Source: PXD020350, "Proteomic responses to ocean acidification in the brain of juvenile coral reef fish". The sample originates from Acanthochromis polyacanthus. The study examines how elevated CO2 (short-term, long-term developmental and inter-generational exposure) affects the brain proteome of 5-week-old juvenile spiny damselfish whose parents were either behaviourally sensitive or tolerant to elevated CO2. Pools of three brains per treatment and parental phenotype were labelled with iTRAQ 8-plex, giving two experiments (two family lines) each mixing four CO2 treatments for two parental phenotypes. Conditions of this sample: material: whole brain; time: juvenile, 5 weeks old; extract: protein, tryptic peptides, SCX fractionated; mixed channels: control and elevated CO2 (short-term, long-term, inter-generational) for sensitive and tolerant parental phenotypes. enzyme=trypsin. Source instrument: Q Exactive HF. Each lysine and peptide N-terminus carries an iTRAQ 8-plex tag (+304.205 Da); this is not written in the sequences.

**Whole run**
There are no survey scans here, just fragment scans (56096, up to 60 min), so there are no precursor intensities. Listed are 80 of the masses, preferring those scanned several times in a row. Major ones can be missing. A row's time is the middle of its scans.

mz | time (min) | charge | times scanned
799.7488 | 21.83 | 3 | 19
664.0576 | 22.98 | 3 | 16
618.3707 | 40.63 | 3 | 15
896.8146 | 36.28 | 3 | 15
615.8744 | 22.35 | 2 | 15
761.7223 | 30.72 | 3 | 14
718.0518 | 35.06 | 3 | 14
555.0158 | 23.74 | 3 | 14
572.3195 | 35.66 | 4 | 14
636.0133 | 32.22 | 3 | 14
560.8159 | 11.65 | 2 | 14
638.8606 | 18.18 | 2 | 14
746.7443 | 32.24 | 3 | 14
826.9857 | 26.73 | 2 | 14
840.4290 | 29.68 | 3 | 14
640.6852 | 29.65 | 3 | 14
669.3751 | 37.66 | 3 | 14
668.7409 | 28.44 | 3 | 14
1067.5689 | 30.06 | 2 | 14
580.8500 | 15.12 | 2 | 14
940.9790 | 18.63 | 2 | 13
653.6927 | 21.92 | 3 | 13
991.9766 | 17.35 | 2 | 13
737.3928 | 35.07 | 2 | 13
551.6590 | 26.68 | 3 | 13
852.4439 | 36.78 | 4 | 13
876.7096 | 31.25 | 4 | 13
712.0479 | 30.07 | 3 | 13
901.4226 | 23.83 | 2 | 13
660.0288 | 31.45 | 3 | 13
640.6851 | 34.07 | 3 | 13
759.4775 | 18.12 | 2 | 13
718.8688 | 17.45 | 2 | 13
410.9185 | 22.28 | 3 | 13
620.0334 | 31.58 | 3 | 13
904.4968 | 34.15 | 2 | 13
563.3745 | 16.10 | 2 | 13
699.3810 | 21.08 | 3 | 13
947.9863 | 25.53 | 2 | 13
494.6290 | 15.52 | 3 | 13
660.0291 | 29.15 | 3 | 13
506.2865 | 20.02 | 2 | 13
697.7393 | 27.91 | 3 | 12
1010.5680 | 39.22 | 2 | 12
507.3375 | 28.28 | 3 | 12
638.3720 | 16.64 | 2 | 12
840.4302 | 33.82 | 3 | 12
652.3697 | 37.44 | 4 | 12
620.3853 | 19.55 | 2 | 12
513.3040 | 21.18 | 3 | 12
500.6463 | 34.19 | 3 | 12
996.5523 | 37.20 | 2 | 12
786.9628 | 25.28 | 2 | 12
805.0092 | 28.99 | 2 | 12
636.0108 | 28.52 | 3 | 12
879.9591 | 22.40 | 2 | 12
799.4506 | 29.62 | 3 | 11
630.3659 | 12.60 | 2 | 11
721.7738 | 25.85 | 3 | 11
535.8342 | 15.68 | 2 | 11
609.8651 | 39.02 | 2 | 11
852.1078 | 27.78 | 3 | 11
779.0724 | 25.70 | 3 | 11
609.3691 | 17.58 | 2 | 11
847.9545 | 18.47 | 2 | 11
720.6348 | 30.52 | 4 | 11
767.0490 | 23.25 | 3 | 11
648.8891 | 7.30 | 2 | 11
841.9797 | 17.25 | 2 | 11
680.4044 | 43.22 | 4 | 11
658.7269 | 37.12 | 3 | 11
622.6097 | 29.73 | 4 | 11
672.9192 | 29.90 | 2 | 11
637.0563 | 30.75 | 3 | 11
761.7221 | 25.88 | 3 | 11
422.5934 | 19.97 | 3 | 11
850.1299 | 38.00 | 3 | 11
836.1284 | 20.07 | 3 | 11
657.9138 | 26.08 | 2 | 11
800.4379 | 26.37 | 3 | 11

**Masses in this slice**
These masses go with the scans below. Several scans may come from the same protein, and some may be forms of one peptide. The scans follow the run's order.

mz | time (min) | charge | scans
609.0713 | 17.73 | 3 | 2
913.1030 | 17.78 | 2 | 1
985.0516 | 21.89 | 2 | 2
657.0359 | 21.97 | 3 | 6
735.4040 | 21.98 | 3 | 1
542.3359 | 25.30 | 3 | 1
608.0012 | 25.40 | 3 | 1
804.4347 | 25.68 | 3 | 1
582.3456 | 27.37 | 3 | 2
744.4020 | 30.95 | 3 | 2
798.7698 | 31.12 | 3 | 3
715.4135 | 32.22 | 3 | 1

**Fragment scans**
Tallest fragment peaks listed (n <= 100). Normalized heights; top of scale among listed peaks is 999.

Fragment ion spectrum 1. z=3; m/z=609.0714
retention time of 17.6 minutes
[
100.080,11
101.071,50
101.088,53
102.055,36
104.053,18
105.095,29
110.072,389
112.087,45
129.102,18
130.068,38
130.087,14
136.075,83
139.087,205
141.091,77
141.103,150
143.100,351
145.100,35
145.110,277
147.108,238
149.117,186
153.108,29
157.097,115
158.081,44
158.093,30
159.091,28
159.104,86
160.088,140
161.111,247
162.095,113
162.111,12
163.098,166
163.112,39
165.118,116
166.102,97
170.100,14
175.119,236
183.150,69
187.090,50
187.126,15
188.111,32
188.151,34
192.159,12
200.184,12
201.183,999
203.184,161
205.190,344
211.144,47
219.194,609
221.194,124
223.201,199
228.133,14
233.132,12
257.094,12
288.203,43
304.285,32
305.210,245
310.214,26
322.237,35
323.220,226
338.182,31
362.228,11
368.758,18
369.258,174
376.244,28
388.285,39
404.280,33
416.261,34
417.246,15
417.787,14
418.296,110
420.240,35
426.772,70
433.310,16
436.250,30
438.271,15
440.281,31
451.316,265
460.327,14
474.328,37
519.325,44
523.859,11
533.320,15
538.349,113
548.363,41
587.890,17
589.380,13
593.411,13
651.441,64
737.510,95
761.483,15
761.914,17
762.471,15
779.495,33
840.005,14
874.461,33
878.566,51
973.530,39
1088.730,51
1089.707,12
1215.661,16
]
Annotation: 101.071 [Q immonium], 305.210 [cleaved tag], 369.258 [b1++], 417.787 [b2++], 451.316 [y1], 474.328 [b3++], 523.859 [b4++], 538.349 [y2], 587.890 [b5++], 737.510 [b1], 761.483 [y4-H2O], 762.471 [y4-NH3], 779.495 [y4], 878.566 [y5]
Possible identities:
1) KPIVQLSK | 90%

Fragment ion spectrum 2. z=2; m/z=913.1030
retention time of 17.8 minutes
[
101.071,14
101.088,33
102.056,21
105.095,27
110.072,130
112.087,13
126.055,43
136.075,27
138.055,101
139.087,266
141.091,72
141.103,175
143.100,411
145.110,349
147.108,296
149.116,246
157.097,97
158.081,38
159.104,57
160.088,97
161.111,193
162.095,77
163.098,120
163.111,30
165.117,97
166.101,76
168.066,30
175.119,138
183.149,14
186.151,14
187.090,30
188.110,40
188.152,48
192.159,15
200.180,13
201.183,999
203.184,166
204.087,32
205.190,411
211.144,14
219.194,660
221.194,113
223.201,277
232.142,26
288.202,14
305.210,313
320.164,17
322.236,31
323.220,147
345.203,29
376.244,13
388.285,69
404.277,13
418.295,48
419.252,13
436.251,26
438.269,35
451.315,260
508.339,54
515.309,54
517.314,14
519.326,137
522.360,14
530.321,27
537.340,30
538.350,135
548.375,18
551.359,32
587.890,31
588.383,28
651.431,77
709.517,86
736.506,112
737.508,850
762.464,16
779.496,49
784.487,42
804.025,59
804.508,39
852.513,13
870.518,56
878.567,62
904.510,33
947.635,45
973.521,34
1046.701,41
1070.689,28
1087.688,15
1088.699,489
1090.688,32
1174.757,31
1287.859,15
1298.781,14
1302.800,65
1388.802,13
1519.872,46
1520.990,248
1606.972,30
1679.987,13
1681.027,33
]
Same neutral mass as scan 1, at another charge and at about the same time. Recurring here: that scan's b1, b5++, y1, y2, y4 and y5.
Annotation: 101.071 [Q immonium], 305.210 [cleaved tag], 438.269 [int. PIVQ], 451.315 [y1], 538.350 [y2], 587.890 [b5++], 651.431 [y3], 709.517 [a1], 737.508 [b1], 762.464 [y4-NH3], 779.496 [y4], 878.567 [y5], 947.635 [b3], 1046.701 [b4], 1070.689 [y7-H2O], 1088.699 [y7], 1174.757 [b5], 1287.859 [b6]
Possible identities:
1) KPIVQLSK | 99%

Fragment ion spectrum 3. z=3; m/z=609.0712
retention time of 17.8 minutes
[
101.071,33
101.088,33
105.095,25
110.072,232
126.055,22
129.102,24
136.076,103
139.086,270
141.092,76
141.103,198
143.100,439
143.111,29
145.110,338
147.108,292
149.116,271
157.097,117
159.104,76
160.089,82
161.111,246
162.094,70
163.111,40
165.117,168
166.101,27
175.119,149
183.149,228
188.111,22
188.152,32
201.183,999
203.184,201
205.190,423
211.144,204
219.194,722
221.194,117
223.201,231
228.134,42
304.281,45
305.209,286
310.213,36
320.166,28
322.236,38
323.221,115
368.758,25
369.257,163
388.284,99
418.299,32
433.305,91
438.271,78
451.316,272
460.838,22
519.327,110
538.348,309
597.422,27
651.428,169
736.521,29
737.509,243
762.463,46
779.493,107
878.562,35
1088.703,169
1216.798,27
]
Same neutral mass as scan 2, in a different charge state and at about the same time. Shared peaks include that scan's b1, y1, y2, y3, y4, y5 and y7.
Annotation: 101.071 [Q immonium], 305.209 [cleaved tag], 369.257 [b1++], 433.305 [y1-H2O], 451.316 [y1], 538.348 [y2], 651.428 [y3], 737.509 [b1], 762.463 [y4-NH3], 779.493 [y4], 878.562 [y5], 1088.703 [y7]
Possible identities:
1) KPIVQLSK | 99%

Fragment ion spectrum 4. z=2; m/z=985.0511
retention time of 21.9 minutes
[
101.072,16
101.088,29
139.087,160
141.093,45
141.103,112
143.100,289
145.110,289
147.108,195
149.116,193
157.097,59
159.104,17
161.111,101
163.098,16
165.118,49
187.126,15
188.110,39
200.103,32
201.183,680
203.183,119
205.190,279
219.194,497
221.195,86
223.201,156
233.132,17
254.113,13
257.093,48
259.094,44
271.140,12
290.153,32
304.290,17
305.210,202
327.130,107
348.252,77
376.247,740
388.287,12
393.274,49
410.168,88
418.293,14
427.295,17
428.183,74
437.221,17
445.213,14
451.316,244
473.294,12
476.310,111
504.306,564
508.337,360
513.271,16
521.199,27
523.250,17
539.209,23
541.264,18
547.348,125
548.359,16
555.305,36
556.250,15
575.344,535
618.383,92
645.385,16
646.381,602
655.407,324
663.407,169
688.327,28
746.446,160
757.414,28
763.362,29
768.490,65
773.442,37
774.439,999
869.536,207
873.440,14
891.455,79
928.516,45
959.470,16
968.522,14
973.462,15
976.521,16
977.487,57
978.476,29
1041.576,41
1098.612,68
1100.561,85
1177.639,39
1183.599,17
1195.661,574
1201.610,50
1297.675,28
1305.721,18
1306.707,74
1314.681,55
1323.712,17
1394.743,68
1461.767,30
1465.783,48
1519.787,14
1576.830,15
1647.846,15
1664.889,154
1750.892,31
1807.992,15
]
Annotation: 101.072 [Q immonium], 200.103 [int. QA], 271.140 [int. QAA], 305.210 [cleaved tag], 327.130 [int. PGGD], 348.252 [a1], 376.247 [b1], 451.316 [y1], 476.310 [a2], 504.306 [b2], 508.337 [y2], 541.264 [int. PGGDTI], 547.348 [a3], 575.344 [b3], 618.383 [a4], 646.381 [b4], 655.407 [y3], 746.446 [a5], 757.414 [b5-NH3], 768.490 [y4], 774.439 [b5], 869.536 [y5], 928.516 [b7], 968.522 [b8-NH3], 976.521 [precursor-NH3++], 1041.576 [y7], 1098.612 [y8], 1100.561 [b9], 1177.639 [y9-H2O], 1183.599 [b10-H2O], 1195.661 [y9], 1201.610 [b10], 1297.675 [b11-NH3], 1305.721 [y10-H2O], 1306.707 [y10-NH3], 1314.681 [b11], 1323.712 [y10], 1394.743 [y11], 1461.767 [b12], 1465.783 [y12], 1576.830 [y13-NH3]
Possible identities:
1) AQAAQPGGDTIFGK | 99%

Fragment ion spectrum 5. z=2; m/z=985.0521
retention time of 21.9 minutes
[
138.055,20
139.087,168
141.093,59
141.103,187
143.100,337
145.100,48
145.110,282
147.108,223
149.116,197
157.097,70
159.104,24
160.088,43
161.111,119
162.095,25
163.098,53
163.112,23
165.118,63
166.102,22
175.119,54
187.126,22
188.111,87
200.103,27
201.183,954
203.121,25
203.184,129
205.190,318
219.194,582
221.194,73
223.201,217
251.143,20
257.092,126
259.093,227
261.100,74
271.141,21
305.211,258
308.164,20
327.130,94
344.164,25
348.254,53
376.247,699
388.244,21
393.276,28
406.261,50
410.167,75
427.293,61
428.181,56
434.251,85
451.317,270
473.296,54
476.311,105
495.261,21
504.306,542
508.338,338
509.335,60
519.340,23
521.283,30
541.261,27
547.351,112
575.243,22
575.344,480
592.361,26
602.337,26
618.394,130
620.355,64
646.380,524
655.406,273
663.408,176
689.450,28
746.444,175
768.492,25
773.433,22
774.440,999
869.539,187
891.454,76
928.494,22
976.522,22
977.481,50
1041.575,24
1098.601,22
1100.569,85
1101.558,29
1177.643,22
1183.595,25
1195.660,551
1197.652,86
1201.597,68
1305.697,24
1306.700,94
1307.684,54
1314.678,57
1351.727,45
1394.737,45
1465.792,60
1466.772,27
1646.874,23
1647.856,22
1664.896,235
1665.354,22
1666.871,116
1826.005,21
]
The same precursor as scan 4 and at about the same time. The peaks in common include scan 4's y2, y3, y4, y5, y7, y8, y9 and y12.
Annotation: 200.103 [int. QA], 271.141 [int. QAA], 305.211 [cleaved tag], 327.130 [int. PGGD], 348.254 [a1], 376.247 [b1], 451.317 [y1], 476.311 [a2], 504.306 [b2], 508.338 [y2], 541.261 [int. PGGDTI], 547.351 [a3], 575.344 [b3], 646.380 [b4], 655.406 [y3], 746.444 [a5], 768.492 [y4], 774.440 [b5], 869.539 [y5], 1041.575 [y7], 1098.601 [y8], 1100.569 [b9], 1177.643 [y9-H2O], 1183.595 [b10-H2O], 1195.660 [y9], 1201.597 [b10], 1305.697 [y10-H2O], 1306.700 [y10-NH3], 1314.678 [b11], 1465.792 [y12]
Possible identities:
1) AQAAQPGGDTIFGK | 99%

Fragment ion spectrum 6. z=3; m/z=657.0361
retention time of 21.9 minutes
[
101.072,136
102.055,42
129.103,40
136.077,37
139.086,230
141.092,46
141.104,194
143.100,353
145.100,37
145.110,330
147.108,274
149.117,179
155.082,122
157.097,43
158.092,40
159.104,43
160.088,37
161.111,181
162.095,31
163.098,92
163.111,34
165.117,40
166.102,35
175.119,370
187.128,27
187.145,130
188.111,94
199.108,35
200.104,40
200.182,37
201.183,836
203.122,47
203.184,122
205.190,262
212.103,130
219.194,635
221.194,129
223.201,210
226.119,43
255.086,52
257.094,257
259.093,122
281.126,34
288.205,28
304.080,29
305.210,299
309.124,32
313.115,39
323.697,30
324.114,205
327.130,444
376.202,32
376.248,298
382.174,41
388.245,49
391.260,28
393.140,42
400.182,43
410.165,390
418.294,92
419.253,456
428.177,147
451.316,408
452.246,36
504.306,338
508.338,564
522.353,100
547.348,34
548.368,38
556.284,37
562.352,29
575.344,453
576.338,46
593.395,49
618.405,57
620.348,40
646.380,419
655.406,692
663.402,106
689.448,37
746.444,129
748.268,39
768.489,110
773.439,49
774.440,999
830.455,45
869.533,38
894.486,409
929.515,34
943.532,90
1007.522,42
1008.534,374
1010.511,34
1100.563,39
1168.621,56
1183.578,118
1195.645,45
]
The same neutral mass as scan 4, at another charge and at about the same time. The peaks in common include that scan's b4, b5, b9, y1, y2, y3, y4 and y5.
Annotation: 101.072 [Q immonium], 212.103 [int. PGG], 305.210 [cleaved tag], 327.130 [int. PGGD], 376.248 [b1], 428.177 [int. PGGDT], 451.316 [y1], 504.306 [b2], 508.338 [y2], 547.348 [a3], 575.344 [b3], 646.380 [b4], 655.406 [y3], 746.444 [a5], 768.489 [y4], 774.440 [b5], 869.533 [y5], 1100.563 [b9]
Possible identities:
1) AQAAQPGGDTIFGK | 99%

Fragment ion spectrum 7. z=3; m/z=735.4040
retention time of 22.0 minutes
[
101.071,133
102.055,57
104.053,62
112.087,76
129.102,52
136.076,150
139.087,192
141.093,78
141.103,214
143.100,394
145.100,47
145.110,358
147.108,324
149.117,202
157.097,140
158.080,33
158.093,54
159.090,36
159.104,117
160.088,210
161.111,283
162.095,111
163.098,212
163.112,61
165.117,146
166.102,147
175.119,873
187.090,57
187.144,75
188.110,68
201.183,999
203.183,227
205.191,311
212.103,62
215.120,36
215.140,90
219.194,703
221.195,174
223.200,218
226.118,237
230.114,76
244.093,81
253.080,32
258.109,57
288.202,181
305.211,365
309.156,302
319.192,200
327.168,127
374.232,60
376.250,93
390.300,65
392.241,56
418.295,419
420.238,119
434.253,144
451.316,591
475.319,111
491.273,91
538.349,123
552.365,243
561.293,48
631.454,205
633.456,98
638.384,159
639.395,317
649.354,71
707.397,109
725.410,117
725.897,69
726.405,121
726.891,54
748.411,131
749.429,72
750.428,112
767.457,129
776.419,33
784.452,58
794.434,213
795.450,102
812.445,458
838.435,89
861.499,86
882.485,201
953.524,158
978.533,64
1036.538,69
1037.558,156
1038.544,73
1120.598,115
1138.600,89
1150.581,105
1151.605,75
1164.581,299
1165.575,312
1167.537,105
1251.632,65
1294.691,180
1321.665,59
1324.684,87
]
Annotation: 101.071 [Q immonium], 136.076 [Y immonium], 305.211 [cleaved tag], 309.156 [int. PQT-H2O], 327.168 [int. PQT], 390.300 [a1], 418.295 [b1], 451.316 [y1], 475.319 [b2], 552.365 [y2], 638.384 [b3], 639.395 [y3], 707.397 [b4-H2O], 725.410 [b4], 750.428 [y4-NH3], 767.457 [y4], 784.452 [a5], 794.434 [b5-H2O], 812.445 [b5], 882.485 [y5], 953.524 [y6], 1037.558 [b7], 1120.598 [b8-H2O], 1138.600 [b8]
Possible identities:
1) IGYSSPQTLADQSTK | 99%

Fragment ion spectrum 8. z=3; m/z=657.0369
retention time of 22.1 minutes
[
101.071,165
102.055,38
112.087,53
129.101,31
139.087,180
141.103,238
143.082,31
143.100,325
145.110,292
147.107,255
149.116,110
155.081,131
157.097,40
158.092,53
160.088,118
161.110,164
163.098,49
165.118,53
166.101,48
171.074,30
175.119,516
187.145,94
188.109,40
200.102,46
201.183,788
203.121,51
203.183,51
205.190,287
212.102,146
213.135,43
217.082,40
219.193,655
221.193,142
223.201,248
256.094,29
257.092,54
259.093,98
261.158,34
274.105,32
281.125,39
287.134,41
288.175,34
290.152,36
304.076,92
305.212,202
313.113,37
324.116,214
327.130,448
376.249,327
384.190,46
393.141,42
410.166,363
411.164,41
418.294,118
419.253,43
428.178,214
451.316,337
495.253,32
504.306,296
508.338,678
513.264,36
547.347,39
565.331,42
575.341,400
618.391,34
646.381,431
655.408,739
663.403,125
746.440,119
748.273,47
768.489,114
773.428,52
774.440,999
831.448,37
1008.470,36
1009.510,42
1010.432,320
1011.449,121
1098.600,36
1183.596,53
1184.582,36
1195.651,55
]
Same neutral mass as scan 5, at another charge and at about the same time. The peaks in common include that scan's b4, b5, y1, y2, y3, y4, y8 and y9.
Annotation: 101.071 [Q immonium], 212.102 [int. PGG], 256.094 [int. GDT-H2O], 274.105 [int. GDT], 305.212 [cleaved tag], 327.130 [int. PGGD], 376.249 [b1], 428.178 [int. PGGDT], 451.316 [y1], 504.306 [b2], 508.338 [y2], 547.347 [a3], 575.341 [b3], 646.381 [b4], 655.408 [y3], 746.440 [a5], 768.489 [y4], 774.440 [b5], 1098.600 [y8], 1183.596 [b10-H2O], 1184.582 [b10-NH3], 1195.651 [y9]
Possible identities:
1) AQAAQPGGDTIFGK | 99%

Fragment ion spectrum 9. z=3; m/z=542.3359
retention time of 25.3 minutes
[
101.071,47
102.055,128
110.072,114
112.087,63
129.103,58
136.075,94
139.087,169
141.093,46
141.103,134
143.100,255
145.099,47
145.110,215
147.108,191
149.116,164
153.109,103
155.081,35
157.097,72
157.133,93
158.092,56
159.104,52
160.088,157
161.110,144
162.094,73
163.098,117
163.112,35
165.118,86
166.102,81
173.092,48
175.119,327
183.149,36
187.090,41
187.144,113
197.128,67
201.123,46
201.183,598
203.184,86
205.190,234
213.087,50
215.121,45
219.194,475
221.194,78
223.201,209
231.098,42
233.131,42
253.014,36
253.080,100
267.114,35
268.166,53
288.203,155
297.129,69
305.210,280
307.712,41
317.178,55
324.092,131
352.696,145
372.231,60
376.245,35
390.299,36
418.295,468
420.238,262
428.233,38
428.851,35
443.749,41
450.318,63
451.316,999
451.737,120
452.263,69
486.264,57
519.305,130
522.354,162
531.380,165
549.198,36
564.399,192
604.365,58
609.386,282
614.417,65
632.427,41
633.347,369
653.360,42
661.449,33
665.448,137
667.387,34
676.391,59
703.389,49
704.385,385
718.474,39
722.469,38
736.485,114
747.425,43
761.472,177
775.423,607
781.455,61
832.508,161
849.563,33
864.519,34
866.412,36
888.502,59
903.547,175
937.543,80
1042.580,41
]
Annotation: 102.055 [E immonium], 305.210 [cleaved tag], 390.299 [a1], 418.295 [b1], 451.316 [y1], 522.354 [y2], 531.380 [b2], 604.365 [y9++], 609.386 [y3], 614.417 [b3-H2O], 632.427 [b3], 722.469 [y4], 761.472 [b4], 832.508 [b5], 903.547 [b6]
Possible identities:
1) IITEAAISAK | 90%

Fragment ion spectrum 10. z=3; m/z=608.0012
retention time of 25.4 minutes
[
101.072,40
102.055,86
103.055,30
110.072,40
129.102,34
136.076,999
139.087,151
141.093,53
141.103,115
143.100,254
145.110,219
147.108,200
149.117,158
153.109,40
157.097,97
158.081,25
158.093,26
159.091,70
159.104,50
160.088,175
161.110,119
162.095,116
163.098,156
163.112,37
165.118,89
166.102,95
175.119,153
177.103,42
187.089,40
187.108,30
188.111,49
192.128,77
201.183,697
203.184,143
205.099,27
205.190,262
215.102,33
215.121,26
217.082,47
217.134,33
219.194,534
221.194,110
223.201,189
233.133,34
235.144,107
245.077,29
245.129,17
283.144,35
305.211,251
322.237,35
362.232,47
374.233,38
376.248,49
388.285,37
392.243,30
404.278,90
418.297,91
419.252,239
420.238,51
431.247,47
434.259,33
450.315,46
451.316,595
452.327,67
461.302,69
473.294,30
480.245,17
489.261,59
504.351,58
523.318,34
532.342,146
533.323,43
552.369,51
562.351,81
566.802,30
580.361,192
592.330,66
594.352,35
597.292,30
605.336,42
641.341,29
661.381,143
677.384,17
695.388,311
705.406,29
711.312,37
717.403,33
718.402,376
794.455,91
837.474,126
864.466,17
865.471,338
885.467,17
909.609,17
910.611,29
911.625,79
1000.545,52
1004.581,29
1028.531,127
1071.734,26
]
Annotation: 102.055 [E immonium], 136.076 [Y immonium], 305.211 [cleaved tag], 419.252 [b1], 451.316 [y1], 504.351 [a2], 532.342 [b2], 562.351 [y2-H2O], 580.361 [y2], 661.381 [b3], 677.384 [y3-H2O], 695.388 [y3], 718.402 [b4], 794.455 [y4], 837.474 [a5], 865.471 [b5], 1000.545 [a6], 1028.531 [b6]
Possible identities:
1) NLEGFYVDEK | 99%

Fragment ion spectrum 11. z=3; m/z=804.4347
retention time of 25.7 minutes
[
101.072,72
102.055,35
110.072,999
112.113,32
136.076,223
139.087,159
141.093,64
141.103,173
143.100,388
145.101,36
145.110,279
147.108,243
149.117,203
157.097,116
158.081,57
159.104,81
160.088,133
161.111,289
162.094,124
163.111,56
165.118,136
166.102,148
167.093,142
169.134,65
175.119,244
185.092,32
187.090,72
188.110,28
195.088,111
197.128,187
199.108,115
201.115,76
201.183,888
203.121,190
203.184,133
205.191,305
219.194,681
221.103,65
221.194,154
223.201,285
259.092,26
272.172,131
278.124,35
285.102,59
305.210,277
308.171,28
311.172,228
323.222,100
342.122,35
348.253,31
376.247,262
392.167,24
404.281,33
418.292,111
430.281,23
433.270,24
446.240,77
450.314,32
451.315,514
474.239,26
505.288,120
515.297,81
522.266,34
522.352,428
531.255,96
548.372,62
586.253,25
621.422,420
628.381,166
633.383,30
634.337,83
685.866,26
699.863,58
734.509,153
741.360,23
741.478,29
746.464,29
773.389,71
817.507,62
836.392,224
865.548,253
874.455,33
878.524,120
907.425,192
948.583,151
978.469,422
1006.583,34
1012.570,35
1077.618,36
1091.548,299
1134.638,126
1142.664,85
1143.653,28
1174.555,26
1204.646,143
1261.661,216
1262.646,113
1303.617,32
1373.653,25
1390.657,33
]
Annotation: 102.055 [E immonium], 110.072 [H immonium], 305.210 [cleaved tag], 308.171 [int. LGH], 342.122 [int. GHM[Oxidation]], 348.253 [a1], 376.247 [b1], 392.167 [int. M[Oxidation]MI], 433.270 [y5++], 451.315 [y1], 505.288 [b2], 522.352 [y2], 621.422 [y3], 634.337 [b3], 699.863 [b11++], 734.509 [y4], 773.389 [b12++], 836.392 [b5], 865.548 [y5], 907.425 [b6], 948.583 [y6-CH4SO], 978.469 [b7], 1012.570 [y6], 1091.548 [b8], 1142.664 [y8-CH4SO], 1204.646 [b9], 1261.661 [b10]
Possible identities:
1) AEESDAALLGHM[Oxidation]MIVAK at M+1 | 99%

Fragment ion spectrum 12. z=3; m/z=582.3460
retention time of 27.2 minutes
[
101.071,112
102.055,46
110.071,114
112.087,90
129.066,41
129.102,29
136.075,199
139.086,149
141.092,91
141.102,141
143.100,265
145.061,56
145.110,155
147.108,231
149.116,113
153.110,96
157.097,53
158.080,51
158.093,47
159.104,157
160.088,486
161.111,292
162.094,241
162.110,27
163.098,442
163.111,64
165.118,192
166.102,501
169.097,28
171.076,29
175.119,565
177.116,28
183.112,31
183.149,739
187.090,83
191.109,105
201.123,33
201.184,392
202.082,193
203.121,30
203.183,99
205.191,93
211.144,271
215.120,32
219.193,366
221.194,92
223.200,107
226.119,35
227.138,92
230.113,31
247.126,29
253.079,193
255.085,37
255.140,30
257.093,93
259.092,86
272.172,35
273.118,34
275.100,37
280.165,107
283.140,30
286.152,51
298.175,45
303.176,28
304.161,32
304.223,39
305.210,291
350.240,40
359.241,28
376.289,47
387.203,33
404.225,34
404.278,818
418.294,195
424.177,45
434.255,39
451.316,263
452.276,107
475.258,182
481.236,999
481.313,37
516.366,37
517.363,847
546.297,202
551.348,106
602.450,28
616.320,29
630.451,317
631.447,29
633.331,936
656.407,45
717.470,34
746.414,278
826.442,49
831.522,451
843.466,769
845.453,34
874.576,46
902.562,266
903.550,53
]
Annotation: 101.071 [Q immonium], 112.087 [R-NH3 immonium], 158.093 [y1-NH3], 175.119 [y1], 202.082 [int. SGG], 226.119 [int. GAP], 230.113 [int. SAA], 273.118 [int. SGGA], 280.165 [int. PLS-H2O], 283.140 [int. GGAP], 286.152 [y2-NH3], 298.175 [int. PLS], 303.176 [y2], 305.210 [cleaved tag], 376.289 [a1], 387.203 [y3-NH3], 404.225 [y3], 404.278 [b1], 475.258 [y4], 517.363 [b2], 546.297 [y5], 602.450 [a3], 630.451 [b3], 633.331 [y6], 717.470 [b4], 746.414 [y7], 826.442 [y8-NH3], 831.522 [b6], 843.466 [y8], 902.562 [b7]
Possible identities:
1) VLLSGGAPLSAATQR | 99%

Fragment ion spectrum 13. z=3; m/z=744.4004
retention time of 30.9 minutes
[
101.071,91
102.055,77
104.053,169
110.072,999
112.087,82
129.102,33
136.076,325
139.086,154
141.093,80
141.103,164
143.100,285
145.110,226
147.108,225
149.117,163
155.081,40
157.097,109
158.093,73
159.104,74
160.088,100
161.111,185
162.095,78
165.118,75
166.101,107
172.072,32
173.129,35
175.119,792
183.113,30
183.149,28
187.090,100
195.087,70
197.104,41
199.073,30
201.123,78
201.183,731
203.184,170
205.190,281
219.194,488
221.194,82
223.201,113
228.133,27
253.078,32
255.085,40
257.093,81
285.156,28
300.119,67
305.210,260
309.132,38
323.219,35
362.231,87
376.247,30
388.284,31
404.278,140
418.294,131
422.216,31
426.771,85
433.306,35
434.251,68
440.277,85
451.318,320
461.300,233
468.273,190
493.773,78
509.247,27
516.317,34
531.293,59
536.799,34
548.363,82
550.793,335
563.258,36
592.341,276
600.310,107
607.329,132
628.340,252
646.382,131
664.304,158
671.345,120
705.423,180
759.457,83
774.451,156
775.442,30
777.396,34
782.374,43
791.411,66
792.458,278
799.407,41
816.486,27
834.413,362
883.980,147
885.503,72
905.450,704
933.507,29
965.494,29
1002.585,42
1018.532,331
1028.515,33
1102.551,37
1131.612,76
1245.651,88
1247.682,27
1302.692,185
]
Annotation: 102.055 [E immonium], 104.053 [M immonium], 110.072 [H immonium], 112.087 [R-NH3 immonium], 158.093 [y1-NH3], 172.072 [int. GN], 173.129 [int. IS-CO], 175.119 [y1], 183.113 [int. IS-H2O], 195.087 [int. HG], 201.123 [int. IS], 228.133 [int. NL], 285.156 [int. GNL], 305.210 [cleaved tag], 309.132 [int. HGN], 362.231 [b1], 422.216 [int. HGNL], 433.306 [a2], 461.300 [b2], 493.773 [b7++], 550.793 [b8++], 563.258 [y5], 592.341 [b3], 607.329 [b9++], 664.304 [y6], 705.423 [b4], 774.451 [b5-H2O], 775.442 [b13-H2O++], 777.396 [y7], 792.458 [b5], 834.413 [y8], 905.450 [y9], 1018.532 [y10], 1131.612 [y11], 1245.651 [y12], 1302.692 [y13]
Possible identities:
1) GVMISHGNLIAGITGMAER | 99%

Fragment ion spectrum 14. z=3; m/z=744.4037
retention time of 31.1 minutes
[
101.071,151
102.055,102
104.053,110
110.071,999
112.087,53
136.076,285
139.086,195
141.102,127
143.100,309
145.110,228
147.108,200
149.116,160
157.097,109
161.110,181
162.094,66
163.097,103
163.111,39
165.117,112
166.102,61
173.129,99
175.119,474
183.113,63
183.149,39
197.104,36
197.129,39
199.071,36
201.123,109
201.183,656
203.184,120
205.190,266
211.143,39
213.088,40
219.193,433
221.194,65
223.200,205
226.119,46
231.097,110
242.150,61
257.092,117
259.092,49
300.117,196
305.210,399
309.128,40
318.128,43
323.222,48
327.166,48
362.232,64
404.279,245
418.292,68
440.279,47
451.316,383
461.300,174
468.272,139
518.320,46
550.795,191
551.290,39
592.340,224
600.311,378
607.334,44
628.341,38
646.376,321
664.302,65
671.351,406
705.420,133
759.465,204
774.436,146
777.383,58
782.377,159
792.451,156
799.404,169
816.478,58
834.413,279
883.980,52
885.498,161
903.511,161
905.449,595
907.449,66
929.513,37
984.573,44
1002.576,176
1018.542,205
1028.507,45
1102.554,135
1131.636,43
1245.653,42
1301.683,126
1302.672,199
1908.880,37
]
Same precursor as scan 13 and at about the same time. Recurring here: scan 13's y6, y7, y8, y9, y10, y11, y12 and y13.
Annotation: 102.055 [E immonium], 104.053 [M immonium], 110.071 [H immonium], 112.087 [R-NH3 immonium], 175.119 [y1], 242.150 [int. IAG], 305.210 [cleaved tag], 309.128 [int. HGN], 362.232 [b1], 461.300 [b2], 550.795 [b8++], 592.340 [b3], 607.334 [b9++], 664.302 [y6], 705.420 [b4], 774.436 [b5-H2O], 777.383 [y7], 792.451 [b5], 834.413 [y8], 905.449 [y9], 929.513 [b6], 1018.542 [y10], 1131.636 [y11], 1245.653 [y12], 1302.672 [y13]
Possible identities:
1) GVMISHGNLIAGITGMAER | 99%

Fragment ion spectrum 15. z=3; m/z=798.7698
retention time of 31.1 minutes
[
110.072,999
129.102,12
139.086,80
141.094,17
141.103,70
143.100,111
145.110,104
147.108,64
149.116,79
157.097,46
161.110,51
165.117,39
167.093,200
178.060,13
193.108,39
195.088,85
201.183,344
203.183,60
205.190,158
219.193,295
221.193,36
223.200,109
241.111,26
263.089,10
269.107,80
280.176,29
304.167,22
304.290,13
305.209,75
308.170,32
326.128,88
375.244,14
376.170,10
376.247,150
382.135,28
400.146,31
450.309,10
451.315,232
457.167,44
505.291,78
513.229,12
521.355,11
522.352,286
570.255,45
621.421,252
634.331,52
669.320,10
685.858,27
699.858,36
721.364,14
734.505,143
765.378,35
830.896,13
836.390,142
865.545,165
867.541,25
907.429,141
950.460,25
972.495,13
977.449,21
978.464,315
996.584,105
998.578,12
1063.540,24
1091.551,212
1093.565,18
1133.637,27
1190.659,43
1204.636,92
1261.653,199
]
Annotation: 110.072 [H immonium], 167.093 [int. GH-CO], 195.088 [int. GH], 241.111 [int. HM-CO], 263.089 [int. MM], 269.107 [int. HM], 305.209 [cleaved tag], 308.170 [int. LGH], 326.128 [int. GHM], 376.170 [int. MMI], 376.247 [b1], 400.146 [int. HMM], 451.315 [y1], 457.167 [int. GHMM], 505.291 [b2], 513.229 [int. HMMI], 522.352 [y2], 621.421 [y3], 634.331 [b3], 699.858 [b11++], 721.364 [b4], 734.505 [y4], 765.378 [b12++], 830.896 [b13++], 836.390 [b5], 865.545 [y5], 907.429 [b6], 972.495 [b16++], 978.464 [b7], 996.584 [y6], 1091.551 [b8], 1133.637 [y7], 1190.659 [y8], 1204.636 [b9], 1261.653 [b10]
Possible identities:
1) AEESDAALLGHMMIVAK | 99%

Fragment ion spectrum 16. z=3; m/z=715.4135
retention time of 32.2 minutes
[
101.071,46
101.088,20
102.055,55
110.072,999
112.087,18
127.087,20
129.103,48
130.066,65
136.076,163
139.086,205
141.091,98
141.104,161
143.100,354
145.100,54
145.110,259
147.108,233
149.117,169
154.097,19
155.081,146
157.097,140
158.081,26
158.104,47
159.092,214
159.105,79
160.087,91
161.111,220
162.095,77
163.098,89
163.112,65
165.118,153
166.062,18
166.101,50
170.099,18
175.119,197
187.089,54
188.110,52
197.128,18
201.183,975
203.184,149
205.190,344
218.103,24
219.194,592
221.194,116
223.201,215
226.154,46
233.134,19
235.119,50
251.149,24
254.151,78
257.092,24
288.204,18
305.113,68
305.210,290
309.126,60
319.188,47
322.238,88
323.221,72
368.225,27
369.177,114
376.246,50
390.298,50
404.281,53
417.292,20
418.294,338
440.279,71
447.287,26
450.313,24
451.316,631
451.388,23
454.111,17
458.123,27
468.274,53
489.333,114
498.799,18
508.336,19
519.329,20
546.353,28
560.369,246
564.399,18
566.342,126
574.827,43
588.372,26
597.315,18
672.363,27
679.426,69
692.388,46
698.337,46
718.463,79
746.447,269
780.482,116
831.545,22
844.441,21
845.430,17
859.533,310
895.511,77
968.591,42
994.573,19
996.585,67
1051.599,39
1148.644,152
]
Annotation: 110.072 [H immonium], 159.092 [W immonium], 254.151 [int. PGV], 305.210 [cleaved tag], 369.177 [int. PGVD], 390.298 [a1], 418.294 [b1], 451.316 [y1], 489.333 [b2], 498.799 [b6++], 560.369 [b3], 566.342 [y2], 574.827 [y8++], 679.426 [y3], 746.447 [b4], 780.482 [y4], 859.533 [b5], 895.511 [y5], 968.591 [a6], 994.573 [y6], 996.585 [b6], 1051.599 [y7], 1148.644 [y8]
Possible identities:
1) LAAWLHPGVDTLDK | 99%

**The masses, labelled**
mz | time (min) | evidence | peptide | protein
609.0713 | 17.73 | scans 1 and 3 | KPIVQLSK | Histidine triad nucleotide binding protein 1 (A0A3Q1FDM3)
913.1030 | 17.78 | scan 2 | KPIVQLSK | Histidine triad nucleotide binding protein 1 (A0A3Q1FDM3)
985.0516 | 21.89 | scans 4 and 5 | AQAAQPGGDTIFGK | Histidine triad nucleotide binding protein 1 (A0A3Q1FDM3)
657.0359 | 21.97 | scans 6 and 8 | AQAAQPGGDTIFGK | Histidine triad nucleotide binding protein 1 (A0A3Q1FDM3)
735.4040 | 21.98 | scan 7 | IGYSSPQTLADQSTK | long-chain-fatty-acid--CoA ligase (A0A3Q1GU37)
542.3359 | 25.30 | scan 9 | IITEAAISAK | long-chain-fatty-acid--CoA ligase (A0A3Q1GU37)
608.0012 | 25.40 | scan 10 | NLEGFYVDEK | long-chain-fatty-acid--CoA ligase (A0A3Q1GU37)
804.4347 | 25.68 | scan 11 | AEESDAALLGHM[Oxidation]MIVAK at M+1 | Histidine triad nucleotide binding protein 1 (A0A3Q1FDM3)
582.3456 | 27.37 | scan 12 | VLLSGGAPLSAATQR | long-chain-fatty-acid--CoA ligase (A0A3Q1GU37)
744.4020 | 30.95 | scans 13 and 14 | GVMISHGNLIAGITGMAER | long-chain-fatty-acid--CoA ligase (A0A3Q1GU37)
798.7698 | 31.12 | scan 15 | AEESDAALLGHMMIVAK | Histidine triad nucleotide binding protein 1 (A0A3Q1FDM3)
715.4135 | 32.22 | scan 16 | LAAWLHPGVDTLDK | long-chain-fatty-acid--CoA ligase (A0A3Q1GU37)

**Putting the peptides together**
- Scans 1, 2, 3, 4, 5, 6, 8, 11 and 15: 3 peptides of Histidine triad nucleotide binding protein 1 (A0A3Q1FDM3). These scans cover residues 31-44 and 81-105 of its 149 residues.
- Scans 7, 9, 10, 12, 13, 14 and 16: 6 peptides of long-chain-fatty-acid--CoA ligase (A0A3Q1GU37). These scans cover residues 68-81, 287-305, 340-354, 438-452, 537-546 and 652-661 of its 711 residues.